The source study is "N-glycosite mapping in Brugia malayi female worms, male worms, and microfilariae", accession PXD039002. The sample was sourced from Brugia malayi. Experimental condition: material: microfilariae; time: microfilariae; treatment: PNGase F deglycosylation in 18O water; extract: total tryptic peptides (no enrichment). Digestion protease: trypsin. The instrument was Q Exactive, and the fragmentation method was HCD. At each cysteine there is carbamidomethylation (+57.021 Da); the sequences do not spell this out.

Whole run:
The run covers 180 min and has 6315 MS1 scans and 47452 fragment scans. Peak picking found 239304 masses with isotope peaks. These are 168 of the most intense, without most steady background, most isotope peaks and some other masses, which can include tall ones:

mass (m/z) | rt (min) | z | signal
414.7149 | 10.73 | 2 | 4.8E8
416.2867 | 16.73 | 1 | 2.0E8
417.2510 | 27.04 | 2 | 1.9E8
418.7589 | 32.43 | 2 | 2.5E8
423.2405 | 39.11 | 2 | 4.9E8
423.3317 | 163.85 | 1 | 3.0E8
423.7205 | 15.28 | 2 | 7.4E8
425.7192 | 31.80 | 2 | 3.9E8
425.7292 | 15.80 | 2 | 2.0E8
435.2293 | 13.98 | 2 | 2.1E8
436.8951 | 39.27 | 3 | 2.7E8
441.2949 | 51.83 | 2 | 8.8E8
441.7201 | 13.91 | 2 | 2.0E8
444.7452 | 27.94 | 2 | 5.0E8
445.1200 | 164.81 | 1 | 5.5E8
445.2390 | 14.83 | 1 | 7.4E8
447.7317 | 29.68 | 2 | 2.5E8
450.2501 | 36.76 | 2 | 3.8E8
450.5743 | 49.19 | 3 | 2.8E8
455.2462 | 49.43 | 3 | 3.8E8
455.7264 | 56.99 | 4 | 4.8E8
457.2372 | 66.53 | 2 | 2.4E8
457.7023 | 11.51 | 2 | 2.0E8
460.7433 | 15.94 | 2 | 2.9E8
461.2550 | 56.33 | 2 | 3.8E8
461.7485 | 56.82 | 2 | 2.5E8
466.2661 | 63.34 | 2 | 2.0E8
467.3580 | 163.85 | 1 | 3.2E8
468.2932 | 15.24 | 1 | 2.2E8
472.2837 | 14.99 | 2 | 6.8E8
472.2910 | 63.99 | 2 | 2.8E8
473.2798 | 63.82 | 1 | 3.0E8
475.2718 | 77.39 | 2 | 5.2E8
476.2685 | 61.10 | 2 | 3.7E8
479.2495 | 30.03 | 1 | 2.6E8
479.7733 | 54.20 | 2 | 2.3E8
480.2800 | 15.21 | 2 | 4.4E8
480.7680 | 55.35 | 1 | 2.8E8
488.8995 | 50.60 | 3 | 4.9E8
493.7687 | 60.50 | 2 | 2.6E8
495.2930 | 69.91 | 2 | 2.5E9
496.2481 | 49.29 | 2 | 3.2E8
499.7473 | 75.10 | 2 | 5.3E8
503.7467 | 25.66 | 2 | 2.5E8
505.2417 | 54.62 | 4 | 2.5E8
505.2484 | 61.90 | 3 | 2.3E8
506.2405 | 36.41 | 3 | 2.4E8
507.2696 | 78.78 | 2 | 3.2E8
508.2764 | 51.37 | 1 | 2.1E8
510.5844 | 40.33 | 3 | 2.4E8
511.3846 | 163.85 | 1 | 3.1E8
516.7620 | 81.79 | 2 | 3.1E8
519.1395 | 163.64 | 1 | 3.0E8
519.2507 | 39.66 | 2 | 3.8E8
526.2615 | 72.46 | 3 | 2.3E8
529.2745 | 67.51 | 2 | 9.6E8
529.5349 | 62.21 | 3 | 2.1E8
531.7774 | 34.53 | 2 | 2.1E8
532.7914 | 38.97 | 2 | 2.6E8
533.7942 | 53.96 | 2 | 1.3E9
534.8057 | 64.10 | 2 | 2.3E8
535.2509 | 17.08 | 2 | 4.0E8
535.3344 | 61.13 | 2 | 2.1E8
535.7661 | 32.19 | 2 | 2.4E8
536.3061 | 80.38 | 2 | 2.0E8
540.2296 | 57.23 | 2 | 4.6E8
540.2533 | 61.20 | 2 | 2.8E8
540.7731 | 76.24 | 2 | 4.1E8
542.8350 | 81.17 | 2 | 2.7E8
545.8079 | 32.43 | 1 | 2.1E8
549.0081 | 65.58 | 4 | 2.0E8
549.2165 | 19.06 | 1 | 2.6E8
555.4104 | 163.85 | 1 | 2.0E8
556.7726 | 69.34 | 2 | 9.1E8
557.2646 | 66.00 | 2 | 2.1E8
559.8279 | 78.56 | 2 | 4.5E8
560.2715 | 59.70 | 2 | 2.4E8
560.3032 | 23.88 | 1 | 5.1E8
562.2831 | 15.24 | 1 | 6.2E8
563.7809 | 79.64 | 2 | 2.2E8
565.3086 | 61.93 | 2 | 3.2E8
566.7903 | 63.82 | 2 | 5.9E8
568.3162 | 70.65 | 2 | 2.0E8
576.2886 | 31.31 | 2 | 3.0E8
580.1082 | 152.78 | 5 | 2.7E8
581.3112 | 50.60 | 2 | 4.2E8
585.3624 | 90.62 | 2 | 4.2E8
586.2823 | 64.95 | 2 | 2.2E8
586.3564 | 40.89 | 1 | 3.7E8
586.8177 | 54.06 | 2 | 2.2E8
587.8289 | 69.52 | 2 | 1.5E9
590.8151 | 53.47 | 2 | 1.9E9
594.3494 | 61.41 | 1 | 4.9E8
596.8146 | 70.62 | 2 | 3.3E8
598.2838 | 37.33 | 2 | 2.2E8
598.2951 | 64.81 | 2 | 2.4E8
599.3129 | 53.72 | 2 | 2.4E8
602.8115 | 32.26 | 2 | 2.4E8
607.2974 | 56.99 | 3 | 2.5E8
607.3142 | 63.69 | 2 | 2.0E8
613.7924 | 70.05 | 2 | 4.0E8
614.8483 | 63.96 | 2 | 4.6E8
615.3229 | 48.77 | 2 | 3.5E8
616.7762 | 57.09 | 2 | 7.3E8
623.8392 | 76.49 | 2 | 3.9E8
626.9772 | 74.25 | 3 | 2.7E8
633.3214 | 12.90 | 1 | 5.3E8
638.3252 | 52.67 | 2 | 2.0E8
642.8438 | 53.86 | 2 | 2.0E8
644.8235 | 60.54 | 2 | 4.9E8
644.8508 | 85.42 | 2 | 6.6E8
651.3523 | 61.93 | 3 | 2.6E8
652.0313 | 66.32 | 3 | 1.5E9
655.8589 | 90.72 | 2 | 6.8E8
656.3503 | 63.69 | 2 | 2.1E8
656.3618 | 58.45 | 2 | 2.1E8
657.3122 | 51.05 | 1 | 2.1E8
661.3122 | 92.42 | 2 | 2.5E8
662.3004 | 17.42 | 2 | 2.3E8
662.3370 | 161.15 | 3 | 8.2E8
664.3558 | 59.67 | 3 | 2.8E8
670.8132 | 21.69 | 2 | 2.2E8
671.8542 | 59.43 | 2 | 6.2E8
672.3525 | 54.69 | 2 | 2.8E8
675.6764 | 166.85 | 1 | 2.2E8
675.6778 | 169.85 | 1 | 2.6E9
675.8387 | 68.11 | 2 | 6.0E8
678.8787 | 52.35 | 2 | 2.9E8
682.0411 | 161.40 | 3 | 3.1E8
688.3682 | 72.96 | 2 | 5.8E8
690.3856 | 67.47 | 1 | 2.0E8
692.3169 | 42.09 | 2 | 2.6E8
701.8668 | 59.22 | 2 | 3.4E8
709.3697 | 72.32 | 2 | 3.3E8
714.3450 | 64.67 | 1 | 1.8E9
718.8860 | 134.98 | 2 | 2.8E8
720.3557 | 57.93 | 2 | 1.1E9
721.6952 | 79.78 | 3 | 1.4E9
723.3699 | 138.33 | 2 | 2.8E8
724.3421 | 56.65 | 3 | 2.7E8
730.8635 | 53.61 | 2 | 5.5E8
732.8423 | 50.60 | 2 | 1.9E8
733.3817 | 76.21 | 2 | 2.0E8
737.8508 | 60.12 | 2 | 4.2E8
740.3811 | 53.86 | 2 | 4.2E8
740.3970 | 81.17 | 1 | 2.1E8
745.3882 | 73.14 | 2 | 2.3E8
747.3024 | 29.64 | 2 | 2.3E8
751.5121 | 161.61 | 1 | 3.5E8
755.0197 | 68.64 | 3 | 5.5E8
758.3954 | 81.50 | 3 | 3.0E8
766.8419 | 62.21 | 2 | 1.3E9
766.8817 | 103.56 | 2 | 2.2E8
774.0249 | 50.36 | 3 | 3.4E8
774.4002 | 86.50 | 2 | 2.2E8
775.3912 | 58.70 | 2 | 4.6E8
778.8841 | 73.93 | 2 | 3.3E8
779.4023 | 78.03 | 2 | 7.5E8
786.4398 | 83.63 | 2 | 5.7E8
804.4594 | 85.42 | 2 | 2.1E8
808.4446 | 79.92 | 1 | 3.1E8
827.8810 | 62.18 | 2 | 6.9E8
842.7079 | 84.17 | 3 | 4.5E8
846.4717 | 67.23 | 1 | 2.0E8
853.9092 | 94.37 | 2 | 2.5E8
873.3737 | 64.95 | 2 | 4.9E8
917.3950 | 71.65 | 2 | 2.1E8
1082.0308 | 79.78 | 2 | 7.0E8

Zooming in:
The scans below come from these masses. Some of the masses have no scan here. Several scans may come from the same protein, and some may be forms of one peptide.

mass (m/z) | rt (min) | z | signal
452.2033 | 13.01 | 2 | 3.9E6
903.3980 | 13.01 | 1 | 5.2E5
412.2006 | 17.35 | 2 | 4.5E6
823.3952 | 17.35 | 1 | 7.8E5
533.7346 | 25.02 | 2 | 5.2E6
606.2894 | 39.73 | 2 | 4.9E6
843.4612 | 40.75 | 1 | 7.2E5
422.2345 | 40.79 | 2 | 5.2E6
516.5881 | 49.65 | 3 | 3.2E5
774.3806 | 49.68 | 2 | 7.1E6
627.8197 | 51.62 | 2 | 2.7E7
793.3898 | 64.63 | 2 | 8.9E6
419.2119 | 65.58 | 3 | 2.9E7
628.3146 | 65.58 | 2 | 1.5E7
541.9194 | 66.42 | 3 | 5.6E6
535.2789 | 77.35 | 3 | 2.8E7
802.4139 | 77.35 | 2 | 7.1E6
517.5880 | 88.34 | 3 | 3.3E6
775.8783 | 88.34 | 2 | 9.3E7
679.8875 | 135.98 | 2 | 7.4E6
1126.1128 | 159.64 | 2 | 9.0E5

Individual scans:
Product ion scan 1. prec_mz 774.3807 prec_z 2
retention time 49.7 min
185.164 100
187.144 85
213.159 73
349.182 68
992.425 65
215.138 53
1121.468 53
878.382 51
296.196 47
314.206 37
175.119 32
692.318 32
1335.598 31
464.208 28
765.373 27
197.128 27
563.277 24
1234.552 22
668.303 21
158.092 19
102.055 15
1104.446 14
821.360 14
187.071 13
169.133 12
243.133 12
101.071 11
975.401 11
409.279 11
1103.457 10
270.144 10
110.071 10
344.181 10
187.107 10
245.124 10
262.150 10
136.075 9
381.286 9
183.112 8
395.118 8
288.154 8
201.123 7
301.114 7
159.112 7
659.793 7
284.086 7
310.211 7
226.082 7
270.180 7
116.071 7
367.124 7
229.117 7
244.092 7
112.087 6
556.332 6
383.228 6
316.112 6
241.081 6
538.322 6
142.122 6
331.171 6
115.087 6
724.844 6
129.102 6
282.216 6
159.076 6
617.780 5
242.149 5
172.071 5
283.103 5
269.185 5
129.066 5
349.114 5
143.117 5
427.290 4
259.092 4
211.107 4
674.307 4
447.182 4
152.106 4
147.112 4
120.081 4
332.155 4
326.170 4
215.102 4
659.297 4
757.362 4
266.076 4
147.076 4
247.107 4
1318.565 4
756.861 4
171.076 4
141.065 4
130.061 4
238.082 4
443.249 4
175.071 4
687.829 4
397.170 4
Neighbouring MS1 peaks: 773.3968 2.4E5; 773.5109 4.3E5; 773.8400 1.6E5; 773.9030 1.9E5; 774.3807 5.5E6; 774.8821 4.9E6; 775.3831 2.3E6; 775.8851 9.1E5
Peak identities:
y1: 175.119
y2: 262.150
y3: 349.182
y4: 464.208
y5: 563.277
y6: 692.318
y7: 821.360
y8: 878.382
y9: 992.425
y10: 1121.468
y11: 1234.552
y11++: 617.780
y12: 1335.598
y12++: 668.303
y13++: 724.844
b2: 213.159
b3: 314.206
b4: 427.290
b5: 556.332
y1-NH3: 158.092
y2-NH3: 245.124
y3-H2O: 331.171
y3-NH3: 332.155
y4-NH3: 447.182
y6-H2O: 674.307
y9-NH3: 975.401
y10-H2O: 1103.457
y10-NH3: 1104.446
y12-NH3: 1318.565
y12-H2O++: 659.297
y12-NH3++: 659.793
b3-H2O: 296.196
b4-H2O: 409.279
b5-H2O: 538.322
a2: 185.164
prec-H2O++: 765.373
int. SS-CO: 147.076
int. GE-CO: 159.076
int. NG: 172.071
int. SS: 175.071
int. GE: 187.071
int. VD-CO: 187.107
int. LT-CO: 187.144
int. LT-H2O: 197.128
int. EV-CO: 201.123
int. EV-H2O: 211.107
int. VD: 215.102
int. LT: 215.138
int. EN-H2O: 226.082
int. EV: 229.117
int. EE-H2O: 241.081
int. LE: 243.133
int. EN: 244.092
int. EE: 259.092
int. ENG-H2O: 283.103
int. ENG: 301.114
int. GEE: 316.112
int. TLE-H2O: 326.170
int. TLE: 344.181
immonium E: 102.055
immonium R-NH3: 112.087
Hits:
- VLTLENGEEVDSSR [firm]

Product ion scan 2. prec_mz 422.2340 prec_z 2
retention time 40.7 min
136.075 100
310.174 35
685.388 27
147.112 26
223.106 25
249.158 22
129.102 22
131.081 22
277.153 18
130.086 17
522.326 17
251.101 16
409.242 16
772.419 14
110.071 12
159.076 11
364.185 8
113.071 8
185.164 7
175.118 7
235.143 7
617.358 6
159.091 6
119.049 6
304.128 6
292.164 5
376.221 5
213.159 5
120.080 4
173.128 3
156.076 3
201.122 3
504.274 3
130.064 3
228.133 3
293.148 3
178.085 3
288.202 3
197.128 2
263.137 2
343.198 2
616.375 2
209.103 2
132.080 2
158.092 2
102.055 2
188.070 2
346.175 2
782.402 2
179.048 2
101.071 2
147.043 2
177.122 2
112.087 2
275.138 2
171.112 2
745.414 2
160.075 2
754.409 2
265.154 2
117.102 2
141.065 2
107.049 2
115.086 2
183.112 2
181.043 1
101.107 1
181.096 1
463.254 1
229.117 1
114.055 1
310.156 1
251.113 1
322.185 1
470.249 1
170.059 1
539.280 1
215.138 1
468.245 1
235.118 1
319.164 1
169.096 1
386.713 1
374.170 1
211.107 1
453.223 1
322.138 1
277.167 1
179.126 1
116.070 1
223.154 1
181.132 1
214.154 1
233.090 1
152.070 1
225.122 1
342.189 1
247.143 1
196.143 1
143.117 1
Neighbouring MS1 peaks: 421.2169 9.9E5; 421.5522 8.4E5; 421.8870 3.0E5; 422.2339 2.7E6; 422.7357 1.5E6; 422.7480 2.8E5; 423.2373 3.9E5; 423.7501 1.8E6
Peak identities:
y1: 147.112
y2: 310.174
y3: 409.242
y4: 522.326
y5: 685.388
y5++: 343.198
y6: 772.419
y6++: 386.713
b2: 159.076
b3: 322.138
y1-H2O: 129.102
y1-NH3: 130.086
y2-H2O: 292.164
y2-NH3: 293.148
y6-H2O: 754.409
b2-H2O: 141.065
b3-H2O: 304.128
a2: 131.081
int. LV-CO: 185.164
int. LV: 213.159
int. SY-CO: 223.106
int. SY-H2O: 233.090
int. VY-CO: 235.143
int. YL-CO: 249.158
int. SY: 251.101
int. VY: 263.137
int. YL: 277.153
int. SYL-H2O: 346.175
int. SYL: 364.185
int. YLV: 376.221
int. SYLV: 463.254
int. YLVY: 539.280
immonium K: 101.107
immonium Y: 136.075
Hits:
- ASYLVYK [firm]

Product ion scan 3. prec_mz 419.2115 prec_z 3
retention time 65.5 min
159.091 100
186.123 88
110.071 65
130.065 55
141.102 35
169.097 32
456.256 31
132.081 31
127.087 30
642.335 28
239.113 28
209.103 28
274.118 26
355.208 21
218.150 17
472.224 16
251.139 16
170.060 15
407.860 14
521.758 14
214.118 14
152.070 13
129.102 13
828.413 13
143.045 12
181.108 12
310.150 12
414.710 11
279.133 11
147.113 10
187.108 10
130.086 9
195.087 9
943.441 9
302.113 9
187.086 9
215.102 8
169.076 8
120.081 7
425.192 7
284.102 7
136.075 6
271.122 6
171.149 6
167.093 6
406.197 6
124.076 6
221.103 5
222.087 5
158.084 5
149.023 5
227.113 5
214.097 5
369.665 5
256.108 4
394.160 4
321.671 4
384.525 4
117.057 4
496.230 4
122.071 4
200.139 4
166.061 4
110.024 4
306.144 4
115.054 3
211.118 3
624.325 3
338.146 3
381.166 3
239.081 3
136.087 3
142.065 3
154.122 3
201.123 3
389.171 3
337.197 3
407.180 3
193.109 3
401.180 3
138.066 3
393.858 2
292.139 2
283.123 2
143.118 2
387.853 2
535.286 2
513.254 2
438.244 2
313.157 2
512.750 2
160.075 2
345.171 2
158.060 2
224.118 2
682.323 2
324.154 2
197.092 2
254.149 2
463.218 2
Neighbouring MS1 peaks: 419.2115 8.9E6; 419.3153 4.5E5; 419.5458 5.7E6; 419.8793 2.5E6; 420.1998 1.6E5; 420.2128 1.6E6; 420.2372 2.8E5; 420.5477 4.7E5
Peak identities:
y1: 147.113
y2: 218.150
y3: 355.208
y4: 456.256
y5: 642.335
y5++: 321.671
y6: 828.413
y6++: 414.710
y7: 943.441
y7++: 472.224
y8++: 521.758
b2: 214.118
y1-H2O: 129.102
y1-NH3: 130.086
y2-H2O: 200.139
y2-NH3: 201.123
y3-H2O: 337.197
y4-H2O: 438.244
y5-H2O: 624.325
y5-NH3++: 313.157
y6-NH3++: 406.197
y7-H2O++: 463.218
y8-H2O++: 512.750
b2-NH3: 197.092
a2: 186.123
int. HA-CO: 181.108
int. VD-CO: 187.108
int. HA: 209.103
int. TH-CO: 211.118
int. VD: 215.102
int. TH-H2O: 221.103
int. TH: 239.113
int. DW-CO: 274.118
int. THA-H2O: 292.139
int. DW: 302.113
int. THA: 310.150
int. VDW: 401.180
int. WTH-H2O: 407.180
int. WTH: 425.192
int. WTHA: 496.230
immonium H: 110.071
immonium W: 159.091
y8-H2O++ iso1: 513.254
Hits:
- NVVDWWTHAK [firm]

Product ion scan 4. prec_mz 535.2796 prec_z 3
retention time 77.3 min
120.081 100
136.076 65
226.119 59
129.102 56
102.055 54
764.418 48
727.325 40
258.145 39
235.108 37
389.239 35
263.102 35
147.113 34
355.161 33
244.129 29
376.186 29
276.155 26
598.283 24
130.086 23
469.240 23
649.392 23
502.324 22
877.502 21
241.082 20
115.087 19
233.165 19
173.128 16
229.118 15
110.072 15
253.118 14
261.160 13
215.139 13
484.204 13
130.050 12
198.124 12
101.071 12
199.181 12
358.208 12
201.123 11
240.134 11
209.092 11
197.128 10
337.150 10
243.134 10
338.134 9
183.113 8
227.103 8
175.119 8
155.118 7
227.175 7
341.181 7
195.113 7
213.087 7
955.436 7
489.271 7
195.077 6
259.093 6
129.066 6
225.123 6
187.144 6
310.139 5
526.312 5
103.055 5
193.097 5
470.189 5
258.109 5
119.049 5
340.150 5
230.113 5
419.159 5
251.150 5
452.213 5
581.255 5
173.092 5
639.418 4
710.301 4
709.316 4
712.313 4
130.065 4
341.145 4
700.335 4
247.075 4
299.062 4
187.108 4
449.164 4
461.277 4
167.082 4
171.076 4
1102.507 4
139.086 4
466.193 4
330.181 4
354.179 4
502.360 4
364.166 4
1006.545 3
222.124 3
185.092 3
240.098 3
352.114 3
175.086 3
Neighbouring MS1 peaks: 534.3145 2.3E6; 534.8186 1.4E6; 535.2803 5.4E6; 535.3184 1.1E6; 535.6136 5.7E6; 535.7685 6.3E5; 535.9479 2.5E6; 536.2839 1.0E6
Peak identities:
y1: 147.113
y2: 276.155
y3: 389.239
y4: 502.324
y5: 649.392
y6: 764.418
y7: 877.502
y8: 1006.545
b2: 244.129
b3: 341.181
b4: 469.240
b5: 598.283
b6: 727.325
b6++: 364.166
b8: 955.436
b9: 1102.507
y1-H2O: 129.102
y1-NH3: 130.086
y2-H2O: 258.145
b2-H2O: 226.119
b2-NH3: 227.103
b4-NH3: 452.213
b5-NH3: 581.255
b6-H2O: 709.316
b6-NH3: 710.301
b6-H2O++: 355.161
int. DP-CO: 185.092
int. II-CO: 199.181
int. LD-CO: 201.123
int. DP: 213.087
int. EL-CO: 215.139
int. EL-H2O: 225.123
int. II: 227.175
int. LD: 229.118
int. QE-CO: 230.113
int. FI-CO: 233.165
int. DF-CO: 235.108
int. QE-H2O: 240.098
int. EE-H2O: 241.082
int. EL: 243.134
int. QE: 258.109
int. EE: 259.093
int. FI: 261.160
int. DF: 263.102
int. DPQ: 341.145
int. LDF: 376.186
int. DPQE: 470.189
int. PQEE: 484.204
int. LDFI: 489.271
int. PQEELD: 712.313
immonium Q: 101.071
immonium E: 102.055
immonium F: 120.081
Hits:
- KDPQEELDFIIEK [firm]

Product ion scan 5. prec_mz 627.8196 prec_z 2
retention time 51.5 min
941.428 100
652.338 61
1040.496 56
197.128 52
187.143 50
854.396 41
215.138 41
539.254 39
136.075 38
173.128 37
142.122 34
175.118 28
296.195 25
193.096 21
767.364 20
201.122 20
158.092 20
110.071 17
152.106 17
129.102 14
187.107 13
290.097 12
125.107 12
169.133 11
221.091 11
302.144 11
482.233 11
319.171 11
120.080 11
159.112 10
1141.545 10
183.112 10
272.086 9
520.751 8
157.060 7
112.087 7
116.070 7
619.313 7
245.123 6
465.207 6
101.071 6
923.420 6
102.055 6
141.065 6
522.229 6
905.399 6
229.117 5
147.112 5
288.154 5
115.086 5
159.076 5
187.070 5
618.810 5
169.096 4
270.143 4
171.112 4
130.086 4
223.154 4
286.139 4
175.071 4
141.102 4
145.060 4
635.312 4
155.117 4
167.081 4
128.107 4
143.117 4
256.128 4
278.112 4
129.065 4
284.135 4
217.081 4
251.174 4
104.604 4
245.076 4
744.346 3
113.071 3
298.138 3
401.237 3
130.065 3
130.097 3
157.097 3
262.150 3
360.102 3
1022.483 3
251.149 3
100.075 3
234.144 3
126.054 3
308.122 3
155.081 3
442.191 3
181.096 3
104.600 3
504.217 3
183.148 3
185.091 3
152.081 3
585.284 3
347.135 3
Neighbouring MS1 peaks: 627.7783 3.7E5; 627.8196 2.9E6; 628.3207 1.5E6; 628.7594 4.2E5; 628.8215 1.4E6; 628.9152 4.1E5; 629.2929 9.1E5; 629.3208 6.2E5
Peak identities:
y1: 175.118
y2: 262.150
y3: 319.171
y4: 482.233
y5: 539.254
y6: 652.338
y7: 767.364
y8: 854.396
y9: 941.428
y10: 1040.496
y10++: 520.751
y11: 1141.545
b2: 215.138
b4: 401.237
y1-NH3: 158.092
y2-NH3: 245.123
y3-NH3: 302.144
y4-NH3: 465.207
y5-NH3: 522.229
y6-NH3: 635.312
y9-H2O: 923.420
y10-H2O: 1022.483
b2-H2O: 197.128
b3-H2O: 296.195
b6-H2O: 585.284
a2: 187.143
prec-H2O++: 618.810
int. LG-CO: 143.117
int. GS: 145.060
int. SS-H2O: 157.060
int. VS-CO: 159.112
int. VS-H2O: 169.096
int. LG: 171.112
int. TV-CO: 173.128
int. SS: 175.071
int. TV-H2O: 183.112
int. VS: 187.107
int. GY-CO: 193.096
int. TV: 201.122
int. GY: 221.091
int. DL: 229.117
int. TVS-H2O: 270.143
int. SSD-H2O: 272.086
int. GYG: 278.112
int. DLG: 286.139
int. TVS: 288.154
int. SSD: 290.097
int. YGS: 308.122
immonium R-NH3: 112.087
immonium Y: 136.075
Hits:
- LTVSSDLGYGSR [firm]

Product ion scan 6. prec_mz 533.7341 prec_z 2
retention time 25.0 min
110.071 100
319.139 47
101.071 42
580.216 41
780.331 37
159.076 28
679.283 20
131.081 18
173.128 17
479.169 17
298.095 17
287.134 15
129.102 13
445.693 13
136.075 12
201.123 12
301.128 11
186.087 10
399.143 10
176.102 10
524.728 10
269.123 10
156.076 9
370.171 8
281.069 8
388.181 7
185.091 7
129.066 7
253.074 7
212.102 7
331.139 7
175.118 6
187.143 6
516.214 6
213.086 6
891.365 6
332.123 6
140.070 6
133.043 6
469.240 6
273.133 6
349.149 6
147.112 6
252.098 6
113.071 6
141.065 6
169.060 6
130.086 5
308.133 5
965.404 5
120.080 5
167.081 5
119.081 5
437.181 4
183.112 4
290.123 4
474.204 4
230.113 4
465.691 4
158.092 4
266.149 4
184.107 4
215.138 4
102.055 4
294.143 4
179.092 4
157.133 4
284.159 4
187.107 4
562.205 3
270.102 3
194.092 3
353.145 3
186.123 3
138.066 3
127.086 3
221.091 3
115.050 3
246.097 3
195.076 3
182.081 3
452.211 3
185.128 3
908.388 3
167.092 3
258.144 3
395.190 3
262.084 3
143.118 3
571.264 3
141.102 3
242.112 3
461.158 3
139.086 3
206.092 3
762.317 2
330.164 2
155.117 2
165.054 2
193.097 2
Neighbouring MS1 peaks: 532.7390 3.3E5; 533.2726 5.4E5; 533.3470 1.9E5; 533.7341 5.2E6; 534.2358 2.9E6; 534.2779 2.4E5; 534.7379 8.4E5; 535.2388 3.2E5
Peak identities:
y1: 182.081
y2: 319.139
y3: 479.169
y4: 580.216
y5: 679.283
y6: 780.331
y7: 908.388
y8: 965.404
b2: 159.076
b3: 287.134
b4: 388.181
y2-H2O: 301.128
y3-H2O: 461.158
y4-H2O: 562.205
y5-H2O++: 331.139
y6-H2O: 762.317
y7-NH3: 891.365
y7-H2O++: 445.693
y8-H2O++: 474.204
b2-H2O: 141.065
b3-H2O: 269.123
b4-H2O: 370.171
b5-H2O: 469.240
b6-NH3: 571.264
a2: 131.081
prec-H2O++: 524.728
int. GQ-CO: 158.092
int. TV-CO: 173.128
int. TV-H2O: 183.112
int. GQ: 186.087
int. TV: 201.123
int. QT-H2O: 212.102
int. QT: 230.113
int. TC: 262.084
int. CH-CO: 270.102
int. CH: 298.095
int. TCH: 399.143
immonium Q: 101.071
immonium H: 110.071
immonium C(cam): 133.043
immonium Y: 136.075
Hits:
- TGQTVTCHY [firm]

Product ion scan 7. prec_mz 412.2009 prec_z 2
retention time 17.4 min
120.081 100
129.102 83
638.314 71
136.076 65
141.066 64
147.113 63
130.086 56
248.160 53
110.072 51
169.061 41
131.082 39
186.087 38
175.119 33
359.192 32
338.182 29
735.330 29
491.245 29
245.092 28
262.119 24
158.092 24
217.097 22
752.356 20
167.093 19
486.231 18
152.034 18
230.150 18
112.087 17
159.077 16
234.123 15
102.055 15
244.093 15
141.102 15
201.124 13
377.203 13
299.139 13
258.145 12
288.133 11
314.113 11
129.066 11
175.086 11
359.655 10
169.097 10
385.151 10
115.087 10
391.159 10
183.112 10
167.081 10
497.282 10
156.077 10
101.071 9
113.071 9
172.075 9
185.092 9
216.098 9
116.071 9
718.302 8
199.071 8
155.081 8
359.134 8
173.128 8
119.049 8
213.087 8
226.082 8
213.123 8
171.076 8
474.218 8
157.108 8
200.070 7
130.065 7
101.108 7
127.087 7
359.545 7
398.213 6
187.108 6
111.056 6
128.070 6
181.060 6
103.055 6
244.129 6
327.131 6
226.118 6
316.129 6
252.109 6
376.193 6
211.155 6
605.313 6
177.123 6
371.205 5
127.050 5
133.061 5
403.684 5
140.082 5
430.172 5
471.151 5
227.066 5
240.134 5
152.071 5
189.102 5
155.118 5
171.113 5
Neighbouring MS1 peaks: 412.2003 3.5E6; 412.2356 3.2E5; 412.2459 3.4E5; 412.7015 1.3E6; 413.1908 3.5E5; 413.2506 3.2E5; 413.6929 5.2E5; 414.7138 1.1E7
Peak identities:
y1: 147.113
y2: 248.160
y3: 377.203
y4: 491.245
y5: 638.314
y6: 752.356
b2: 186.087
y1-H2O: 129.102
y1-NH3: 130.086
y2-H2O: 230.150
y3-H2O: 359.192
y4-NH3: 474.218
y6-NH3: 735.330
b2-NH3: 169.061
b3-NH3: 316.129
b4-NH3: 430.172
a2: 158.092
prec-NH3++: 403.684
int. FNE: 391.159
immonium K: 101.108
immonium E: 102.055
immonium F: 120.081
Hits:
- ANFNETK [firm]

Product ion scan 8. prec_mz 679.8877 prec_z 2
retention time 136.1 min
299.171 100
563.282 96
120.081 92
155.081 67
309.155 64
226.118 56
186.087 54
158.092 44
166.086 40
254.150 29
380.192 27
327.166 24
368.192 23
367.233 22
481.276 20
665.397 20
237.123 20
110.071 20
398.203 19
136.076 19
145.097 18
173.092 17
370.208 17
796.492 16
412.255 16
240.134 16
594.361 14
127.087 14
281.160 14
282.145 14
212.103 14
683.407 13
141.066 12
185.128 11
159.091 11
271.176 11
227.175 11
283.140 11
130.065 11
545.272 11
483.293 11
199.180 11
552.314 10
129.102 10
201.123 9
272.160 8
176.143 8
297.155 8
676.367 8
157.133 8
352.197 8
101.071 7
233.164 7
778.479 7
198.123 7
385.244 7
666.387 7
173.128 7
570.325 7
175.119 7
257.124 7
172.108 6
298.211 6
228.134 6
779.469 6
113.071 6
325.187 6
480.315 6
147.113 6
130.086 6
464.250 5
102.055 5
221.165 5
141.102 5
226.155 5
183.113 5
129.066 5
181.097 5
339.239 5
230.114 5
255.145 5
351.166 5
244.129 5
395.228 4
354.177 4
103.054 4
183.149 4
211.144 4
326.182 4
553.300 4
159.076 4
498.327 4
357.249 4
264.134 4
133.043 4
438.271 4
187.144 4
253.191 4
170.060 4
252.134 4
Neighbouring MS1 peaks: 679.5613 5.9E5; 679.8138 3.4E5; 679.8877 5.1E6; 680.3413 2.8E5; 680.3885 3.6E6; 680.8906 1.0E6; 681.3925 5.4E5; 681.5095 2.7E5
Peak identities:
y1: 166.086
y2: 237.123
y6: 563.282
y7: 676.367
b2: 186.087
b3: 299.171
b4: 412.255
b5: 483.293
b6: 570.325
b7: 683.407
b8: 796.492
y6-H2O: 545.272
b3-H2O: 281.160
b3-NH3: 282.145
b4-NH3: 395.228
b6-H2O: 552.314
b6-NH3: 553.300
b7-H2O: 665.397
b7-NH3: 666.387
b8-H2O: 778.479
b8-NH3: 779.469
a2: 158.092
a3: 271.176
int. GA-CO: 101.071
int. PG-CO: 127.087
int. GA: 129.066
int. AS-H2O: 141.066
int. AT-CO: 145.097
int. PG: 155.081
int. AI-CO: 157.133
int. AS: 159.076
int. AT: 173.092
int. SL-CO: 173.128
int. SL-H2O: 183.113
int. IP-CO: 183.149
int. AI: 185.128
int. IL-CO: 199.180
int. SL: 201.123
int. IP: 211.144
int. GAT-H2O: 212.103
int. PGA: 226.118
int. IL: 227.175
int. GAT: 230.114
int. ATA: 244.129
int. LAS-H2O: 254.150
int. LAS: 272.160
int. AIL: 298.211
int. PGAT: 327.166
int. ILAS: 385.244
int. PGATA: 398.203
immonium F: 120.081
Hits:
- NAILASLIPGATAF [firm]

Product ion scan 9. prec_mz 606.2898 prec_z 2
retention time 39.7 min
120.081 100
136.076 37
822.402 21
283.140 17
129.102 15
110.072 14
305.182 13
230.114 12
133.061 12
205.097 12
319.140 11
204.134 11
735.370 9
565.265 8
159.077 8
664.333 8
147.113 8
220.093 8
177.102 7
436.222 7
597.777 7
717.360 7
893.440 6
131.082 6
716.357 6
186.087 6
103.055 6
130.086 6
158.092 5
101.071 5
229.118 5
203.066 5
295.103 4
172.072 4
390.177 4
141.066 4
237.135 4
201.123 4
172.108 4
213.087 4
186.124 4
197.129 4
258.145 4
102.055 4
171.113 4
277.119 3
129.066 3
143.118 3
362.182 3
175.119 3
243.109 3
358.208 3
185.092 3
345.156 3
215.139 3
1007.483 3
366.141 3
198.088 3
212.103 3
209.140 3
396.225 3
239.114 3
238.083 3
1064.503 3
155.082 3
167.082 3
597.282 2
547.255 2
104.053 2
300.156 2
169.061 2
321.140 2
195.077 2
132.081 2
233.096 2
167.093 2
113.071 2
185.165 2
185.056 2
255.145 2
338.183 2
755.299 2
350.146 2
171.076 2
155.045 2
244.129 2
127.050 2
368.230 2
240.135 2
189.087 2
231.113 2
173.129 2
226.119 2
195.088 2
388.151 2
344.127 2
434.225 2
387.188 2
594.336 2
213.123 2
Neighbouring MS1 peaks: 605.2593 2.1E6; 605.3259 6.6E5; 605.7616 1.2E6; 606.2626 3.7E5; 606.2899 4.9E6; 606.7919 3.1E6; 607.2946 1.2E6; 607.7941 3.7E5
Peak identities:
y1: 147.113
y2: 204.134
y3: 305.182
y4: 436.222
y5: 565.265
y6: 664.333
y7: 735.370
y8: 822.402
y9: 893.440
y10: 1007.483
y11: 1064.503
b2: 205.097
b3: 319.140
b4: 390.177
y1-H2O: 129.102
y1-NH3: 130.086
y2-H2O: 186.124
y5-H2O: 547.255
y7-H2O: 717.360
a2: 177.102
a4: 362.182
prec-H2O++: 597.282
prec-NH3++: 597.777
int. AS-CO: 131.082
int. AS-H2O: 141.066
int. AV-CO: 143.118
int. NA-CO: 158.092
int. AS: 159.077
int. AV: 171.113
int. GN: 172.072
int. NA: 186.087
int. VE-CO: 201.123
int. ASA-H2O: 212.103
int. VE: 229.118
int. ASA: 230.114
int. MT: 233.096
int. SAV-H2O: 240.135
int. GNA: 243.109
int. SAV: 258.145
int. AVE: 300.156
int. SAVE: 387.188
immonium E: 102.055
immonium M: 104.053
immonium F: 120.081
Hits:
- FGNASAVEMTGK [firm]

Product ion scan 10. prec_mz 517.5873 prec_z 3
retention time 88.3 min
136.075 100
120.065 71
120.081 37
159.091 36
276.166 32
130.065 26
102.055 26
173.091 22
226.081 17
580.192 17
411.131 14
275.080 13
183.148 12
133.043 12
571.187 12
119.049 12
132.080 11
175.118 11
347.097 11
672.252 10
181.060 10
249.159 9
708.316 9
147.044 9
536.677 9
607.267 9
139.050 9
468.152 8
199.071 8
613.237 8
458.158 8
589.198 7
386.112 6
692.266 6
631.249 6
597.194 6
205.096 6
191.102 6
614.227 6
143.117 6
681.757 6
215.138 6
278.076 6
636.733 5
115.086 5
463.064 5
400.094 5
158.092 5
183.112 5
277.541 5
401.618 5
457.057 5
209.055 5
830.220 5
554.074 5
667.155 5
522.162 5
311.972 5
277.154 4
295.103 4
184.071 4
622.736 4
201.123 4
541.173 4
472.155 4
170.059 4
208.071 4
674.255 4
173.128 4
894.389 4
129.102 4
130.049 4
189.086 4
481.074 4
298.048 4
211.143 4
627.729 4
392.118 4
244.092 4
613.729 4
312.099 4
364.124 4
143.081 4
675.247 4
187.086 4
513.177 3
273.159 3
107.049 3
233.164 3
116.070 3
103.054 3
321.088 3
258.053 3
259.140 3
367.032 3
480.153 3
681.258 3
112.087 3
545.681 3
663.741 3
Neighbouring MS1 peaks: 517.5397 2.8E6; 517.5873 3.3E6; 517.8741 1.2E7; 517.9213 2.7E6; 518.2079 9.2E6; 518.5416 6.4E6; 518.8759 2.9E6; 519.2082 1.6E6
Peak identities:
y1: 175.118
y2: 276.166
y5: 607.267
y6: 708.316
y7: 894.389
b2: 205.096
y1-NH3: 158.092
y2-NH3: 259.140
b2-H2O: 187.086
immonium E: 102.055
immonium R-NH3: 112.087
immonium F: 120.081
immonium W: 159.091
Hits:
- FGIEPIWTSEDTR [firm]

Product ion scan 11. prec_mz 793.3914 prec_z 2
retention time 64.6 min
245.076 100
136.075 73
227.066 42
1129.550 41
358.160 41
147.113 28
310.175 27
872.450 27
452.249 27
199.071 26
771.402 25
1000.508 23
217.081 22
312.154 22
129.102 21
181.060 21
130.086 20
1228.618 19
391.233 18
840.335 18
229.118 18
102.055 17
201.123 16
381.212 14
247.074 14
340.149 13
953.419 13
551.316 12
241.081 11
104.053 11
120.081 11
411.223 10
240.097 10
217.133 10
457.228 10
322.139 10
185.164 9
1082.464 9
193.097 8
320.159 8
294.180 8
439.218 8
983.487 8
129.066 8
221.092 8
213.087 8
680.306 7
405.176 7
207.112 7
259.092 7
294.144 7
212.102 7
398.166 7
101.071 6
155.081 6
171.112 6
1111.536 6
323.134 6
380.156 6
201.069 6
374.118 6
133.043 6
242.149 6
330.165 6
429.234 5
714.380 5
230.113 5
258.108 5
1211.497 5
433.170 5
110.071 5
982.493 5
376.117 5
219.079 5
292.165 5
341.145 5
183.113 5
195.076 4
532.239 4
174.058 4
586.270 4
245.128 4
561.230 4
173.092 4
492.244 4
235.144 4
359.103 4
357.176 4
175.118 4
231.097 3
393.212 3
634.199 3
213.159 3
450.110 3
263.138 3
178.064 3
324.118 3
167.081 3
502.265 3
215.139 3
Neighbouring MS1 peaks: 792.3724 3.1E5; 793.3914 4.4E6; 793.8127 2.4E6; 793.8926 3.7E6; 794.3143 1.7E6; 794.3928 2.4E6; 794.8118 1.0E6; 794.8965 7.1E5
Peak identities:
y1: 147.113
y2: 310.175
y3: 381.212
y4: 452.249
y5: 551.316
y6: 714.380
y7: 771.402
y8: 872.450
y9: 1000.508
y10: 1129.550
y11: 1228.618
b2: 245.076
b3: 358.160
b4: 457.228
b5: 586.270
y1-H2O: 129.102
y1-NH3: 130.086
y2-H2O: 292.165
y9-H2O: 982.493
y9-NH3: 983.487
y9-NH3++: 492.244
y10-H2O: 1111.536
b2-H2O: 227.066
b3-H2O: 340.149
b4-H2O: 439.218
a1: 102.055
a2: 217.081
a3: 330.165
a4: 429.234
int. VA: 171.112
int. IV-CO: 185.164
int. GY-CO: 193.097
int. DI-CO: 201.123
int. QT-H2O: 212.102
int. IV: 213.159
int. GY: 221.092
int. DI: 229.118
int. QT: 230.113
int. YV-CO: 235.144
int. EQ-H2O: 240.097
int. VAA: 242.149
int. EQ: 258.108
int. YV: 263.138
int. GYV: 320.159
int. TGY: 322.139
int. VEQ: 357.176
immonium Q: 101.071
immonium Y: 136.075
Hits:
- EDIVEQTGYVAAYK [firm]

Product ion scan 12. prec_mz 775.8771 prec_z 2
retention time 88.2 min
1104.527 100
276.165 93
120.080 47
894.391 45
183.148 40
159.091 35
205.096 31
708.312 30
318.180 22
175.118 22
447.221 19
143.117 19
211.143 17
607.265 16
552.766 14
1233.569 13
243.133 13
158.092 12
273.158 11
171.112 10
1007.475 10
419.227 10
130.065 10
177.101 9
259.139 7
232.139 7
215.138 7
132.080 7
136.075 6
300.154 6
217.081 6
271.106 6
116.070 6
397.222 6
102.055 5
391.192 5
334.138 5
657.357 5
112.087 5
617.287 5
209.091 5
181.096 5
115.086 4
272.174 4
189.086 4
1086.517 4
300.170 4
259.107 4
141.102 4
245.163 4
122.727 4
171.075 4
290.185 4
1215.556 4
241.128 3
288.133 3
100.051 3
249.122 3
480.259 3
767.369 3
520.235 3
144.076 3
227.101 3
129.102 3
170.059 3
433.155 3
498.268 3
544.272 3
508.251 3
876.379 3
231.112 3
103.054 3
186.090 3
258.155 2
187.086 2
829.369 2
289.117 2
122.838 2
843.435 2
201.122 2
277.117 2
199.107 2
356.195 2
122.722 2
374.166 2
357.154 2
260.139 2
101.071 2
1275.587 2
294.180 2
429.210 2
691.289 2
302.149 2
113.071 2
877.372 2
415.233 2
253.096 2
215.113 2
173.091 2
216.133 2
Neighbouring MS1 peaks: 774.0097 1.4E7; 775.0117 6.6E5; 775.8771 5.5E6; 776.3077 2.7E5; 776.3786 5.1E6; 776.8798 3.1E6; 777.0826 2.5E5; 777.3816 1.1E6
The same neutral mass as scan 10, in a different charge state and at about the same time. Shared peaks include scan 10's b2, y1, y2, y5, y6 and y7.
Peak identities:
y1: 175.118
y2: 276.165
y3: 391.192
y4: 520.235
y5: 607.265
y6: 708.312
y7: 894.391
y8: 1007.475
y9: 1104.527
y9++: 552.766
y10: 1233.569
y10++: 617.287
b2: 205.096
b3: 318.180
b4: 447.221
b5: 544.272
b6: 657.357
b7: 843.435
b11: 1275.587
y1-NH3: 158.092
y2-H2O: 258.155
y2-NH3: 259.139
y3-NH3: 374.166
y6-NH3: 691.289
y7-H2O: 876.379
y7-NH3: 877.372
y9-H2O: 1086.517
y10-H2O: 1215.556
b2-H2O: 187.086
b3-H2O: 300.170
b4-H2O: 429.210
a2: 177.101
a3: 290.185
a4: 419.227
int. GI-CO: 143.117
int. TS-H2O: 171.075
int. GI: 171.112
int. PI-CO: 183.148
int. TS: 189.086
int. EP-CO: 199.107
int. EP-H2O: 209.091
int. PI: 211.143
int. IE-CO: 215.138
int. SE: 217.081
int. EP: 227.101
int. IE: 243.133
int. WT-CO: 260.139
int. WT: 288.133
int. GIE: 300.154
int. PIW: 397.222
int. TSED: 433.155
int. PIWT: 498.268
immonium E: 102.055
immonium R-NH3: 112.087
immonium F: 120.080
immonium W: 159.091
Hits:
- FGIEPIWTSEDTR [firm]

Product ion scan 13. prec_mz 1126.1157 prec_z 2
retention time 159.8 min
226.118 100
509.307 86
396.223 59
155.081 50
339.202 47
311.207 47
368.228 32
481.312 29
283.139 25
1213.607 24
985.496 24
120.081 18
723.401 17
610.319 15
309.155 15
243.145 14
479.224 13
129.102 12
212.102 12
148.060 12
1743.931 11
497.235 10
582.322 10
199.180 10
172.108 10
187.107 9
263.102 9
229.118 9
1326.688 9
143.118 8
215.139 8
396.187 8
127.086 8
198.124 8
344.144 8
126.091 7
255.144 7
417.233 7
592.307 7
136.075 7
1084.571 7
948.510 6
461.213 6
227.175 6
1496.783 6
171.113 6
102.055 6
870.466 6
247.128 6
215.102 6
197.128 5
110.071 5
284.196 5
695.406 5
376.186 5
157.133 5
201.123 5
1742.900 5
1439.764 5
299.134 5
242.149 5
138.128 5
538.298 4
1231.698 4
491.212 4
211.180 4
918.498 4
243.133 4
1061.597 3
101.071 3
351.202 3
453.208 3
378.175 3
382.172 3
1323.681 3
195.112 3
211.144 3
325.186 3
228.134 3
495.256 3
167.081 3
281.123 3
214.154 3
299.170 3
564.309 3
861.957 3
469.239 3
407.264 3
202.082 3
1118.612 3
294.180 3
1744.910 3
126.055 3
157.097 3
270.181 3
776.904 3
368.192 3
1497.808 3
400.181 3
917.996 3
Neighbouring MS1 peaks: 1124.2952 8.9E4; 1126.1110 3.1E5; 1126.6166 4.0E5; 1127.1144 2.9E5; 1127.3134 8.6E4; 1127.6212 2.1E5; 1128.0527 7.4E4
Peak identities:
y1: 148.060
y2: 247.128
y4: 417.233
b2: 171.113
b4: 325.186
b5: 396.223
b6: 509.307
b12: 1118.612
b13: 1231.698
y2-H2O: 229.118
a2: 143.118
a5: 368.228
a6: 481.312
int. PGA: 226.118
int. GAI: 242.149
int. LGV: 270.181
int. PNS-H2O: 281.123
int. LLG: 284.196
int. PNS: 299.134
int. PPN: 309.155
int. IPGA: 339.202
int. DVE: 344.144
int. IFD: 376.186
int. PPNS: 396.187
int. PNST: 400.181
int. FDVE: 491.212
int. PPNST: 497.235
int. PPNSTL: 610.319
immonium E: 102.055
immonium F: 120.081
Hits:
- GIPGAIPPNSTLIFDVELLGVE [good]

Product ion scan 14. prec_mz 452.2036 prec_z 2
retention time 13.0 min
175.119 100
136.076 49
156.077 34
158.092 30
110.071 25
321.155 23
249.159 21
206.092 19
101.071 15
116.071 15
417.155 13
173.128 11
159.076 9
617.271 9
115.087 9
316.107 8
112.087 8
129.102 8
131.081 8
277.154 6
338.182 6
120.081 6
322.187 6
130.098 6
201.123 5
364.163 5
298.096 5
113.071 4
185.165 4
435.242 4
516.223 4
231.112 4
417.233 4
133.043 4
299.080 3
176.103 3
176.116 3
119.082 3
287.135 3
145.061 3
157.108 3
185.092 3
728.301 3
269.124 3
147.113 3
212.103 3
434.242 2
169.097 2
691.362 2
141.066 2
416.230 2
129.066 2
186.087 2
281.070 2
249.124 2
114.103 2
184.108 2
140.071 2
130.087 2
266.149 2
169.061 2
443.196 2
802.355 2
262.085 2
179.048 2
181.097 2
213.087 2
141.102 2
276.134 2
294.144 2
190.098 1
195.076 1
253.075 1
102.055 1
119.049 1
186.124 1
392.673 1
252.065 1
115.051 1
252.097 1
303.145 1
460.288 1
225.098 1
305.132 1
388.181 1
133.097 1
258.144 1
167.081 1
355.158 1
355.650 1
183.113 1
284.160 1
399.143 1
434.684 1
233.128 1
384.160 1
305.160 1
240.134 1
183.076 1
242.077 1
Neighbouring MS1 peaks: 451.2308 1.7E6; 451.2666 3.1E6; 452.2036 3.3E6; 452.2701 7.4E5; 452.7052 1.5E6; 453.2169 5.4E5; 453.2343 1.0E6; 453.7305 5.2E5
Against scan 6, the neutral mass is about 163.06 Da lighter. The peaks in common include scan 6's b2, b3 and b4. Shifted by that mass: scan 6's y2 to 156.077 (y1 here), y3 to 316.107 (y2 here), y4 to 417.155 (y3 here), y5 to 516.223 (y4 here), y6 to 617.271 (y5 here).
Peak identities:
y1: 156.077
y2: 316.107
y3: 417.155
y4: 516.223
y5: 617.271
y7: 802.355
b2: 159.076
b3: 287.135
b4: 388.181
y2-H2O: 298.096
y3-H2O: 399.143
y6-NH3: 728.301
y6-H2O++: 364.163
y7-H2O++: 392.673
b2-H2O: 141.066
b3-H2O: 269.124
a2: 131.081
prec-H2O++: 443.196
immonium Q: 101.071
immonium H: 110.071
immonium C(cam): 133.043
Hits:
- TGQTVTCH [firm]

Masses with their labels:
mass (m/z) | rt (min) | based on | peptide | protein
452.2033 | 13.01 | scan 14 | TGQTVTCH | peptidylprolyl isomerase (A0A4E9FIY6)
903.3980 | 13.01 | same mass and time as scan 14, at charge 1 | TGQTVTCH | peptidylprolyl isomerase (A0A4E9FIY6)
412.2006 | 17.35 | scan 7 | ANFNETK | bma-tppp-1
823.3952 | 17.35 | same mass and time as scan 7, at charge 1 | ANFNETK | bma-tppp-1
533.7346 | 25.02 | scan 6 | TGQTVTCHY | peptidylprolyl isomerase (A0A4E9FIY6)
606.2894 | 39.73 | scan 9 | FGNASAVEMTGK | bma-tppp-1
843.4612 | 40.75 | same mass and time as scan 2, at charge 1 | ASYLVYK | TspO/MBR family protein (A0A4E9FX12)
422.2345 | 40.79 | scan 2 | ASYLVYK | TspO/MBR family protein (A0A4E9FX12)
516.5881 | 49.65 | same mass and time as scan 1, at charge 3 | VLTLENGEEVDSSR | peptidylprolyl isomerase (A0A4E9FIY6)
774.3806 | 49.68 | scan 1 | VLTLENGEEVDSSR | peptidylprolyl isomerase (A0A4E9FIY6)
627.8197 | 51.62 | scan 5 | LTVSSDLGYGSR | peptidylprolyl isomerase (A0A4E9FIY6)
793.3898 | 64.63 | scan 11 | EDIVEQTGYVAAYK | bma-tppp-1
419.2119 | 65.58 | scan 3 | NVVDWWTHAK | TspO/MBR family protein (A0A4E9FX12)
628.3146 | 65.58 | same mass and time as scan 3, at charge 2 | NVVDWWTHAK | TspO/MBR family protein (A0A4E9FX12)
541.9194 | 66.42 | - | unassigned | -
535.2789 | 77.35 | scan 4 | KDPQEELDFIIEK | bma-tppp-1
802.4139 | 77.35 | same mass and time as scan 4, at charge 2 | KDPQEELDFIIEK | bma-tppp-1
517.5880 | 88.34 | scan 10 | FGIEPIWTSEDTR | TspO/MBR family protein (A0A4E9FX12)
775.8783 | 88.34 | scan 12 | FGIEPIWTSEDTR | TspO/MBR family protein (A0A4E9FX12)
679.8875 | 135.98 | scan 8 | NAILASLIPGATAF | TspO/MBR family protein (A0A4E9FX12)
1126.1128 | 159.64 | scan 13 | GIPGAIPPNSTLIFDVELLGVE | peptidylprolyl isomerase (A0A4E9FIY6)

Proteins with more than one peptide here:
- Scans 1, 5, 6, 13 and 14: 5 peptides of peptidylprolyl isomerase (Bm13740, A0A4E9FIY6). These scans cover residues 41-63 and 97-130 of its 130 residues.
- Scans 2, 3, 8, 10 and 12: 4 peptides of TspO/MBR family protein (Bm2700, A0A4E9FX12). These scans cover residues 4-30, 41-50 and 76-82 of its 171 residues.
- Scans 4, 7, 9 and 11: 4 peptides of Bm2512 (bma-tppp-1, A0A0J9Y5E9). These scans cover residues 36-47, 83-89, 105-117 and 168-181 of its 194 residues.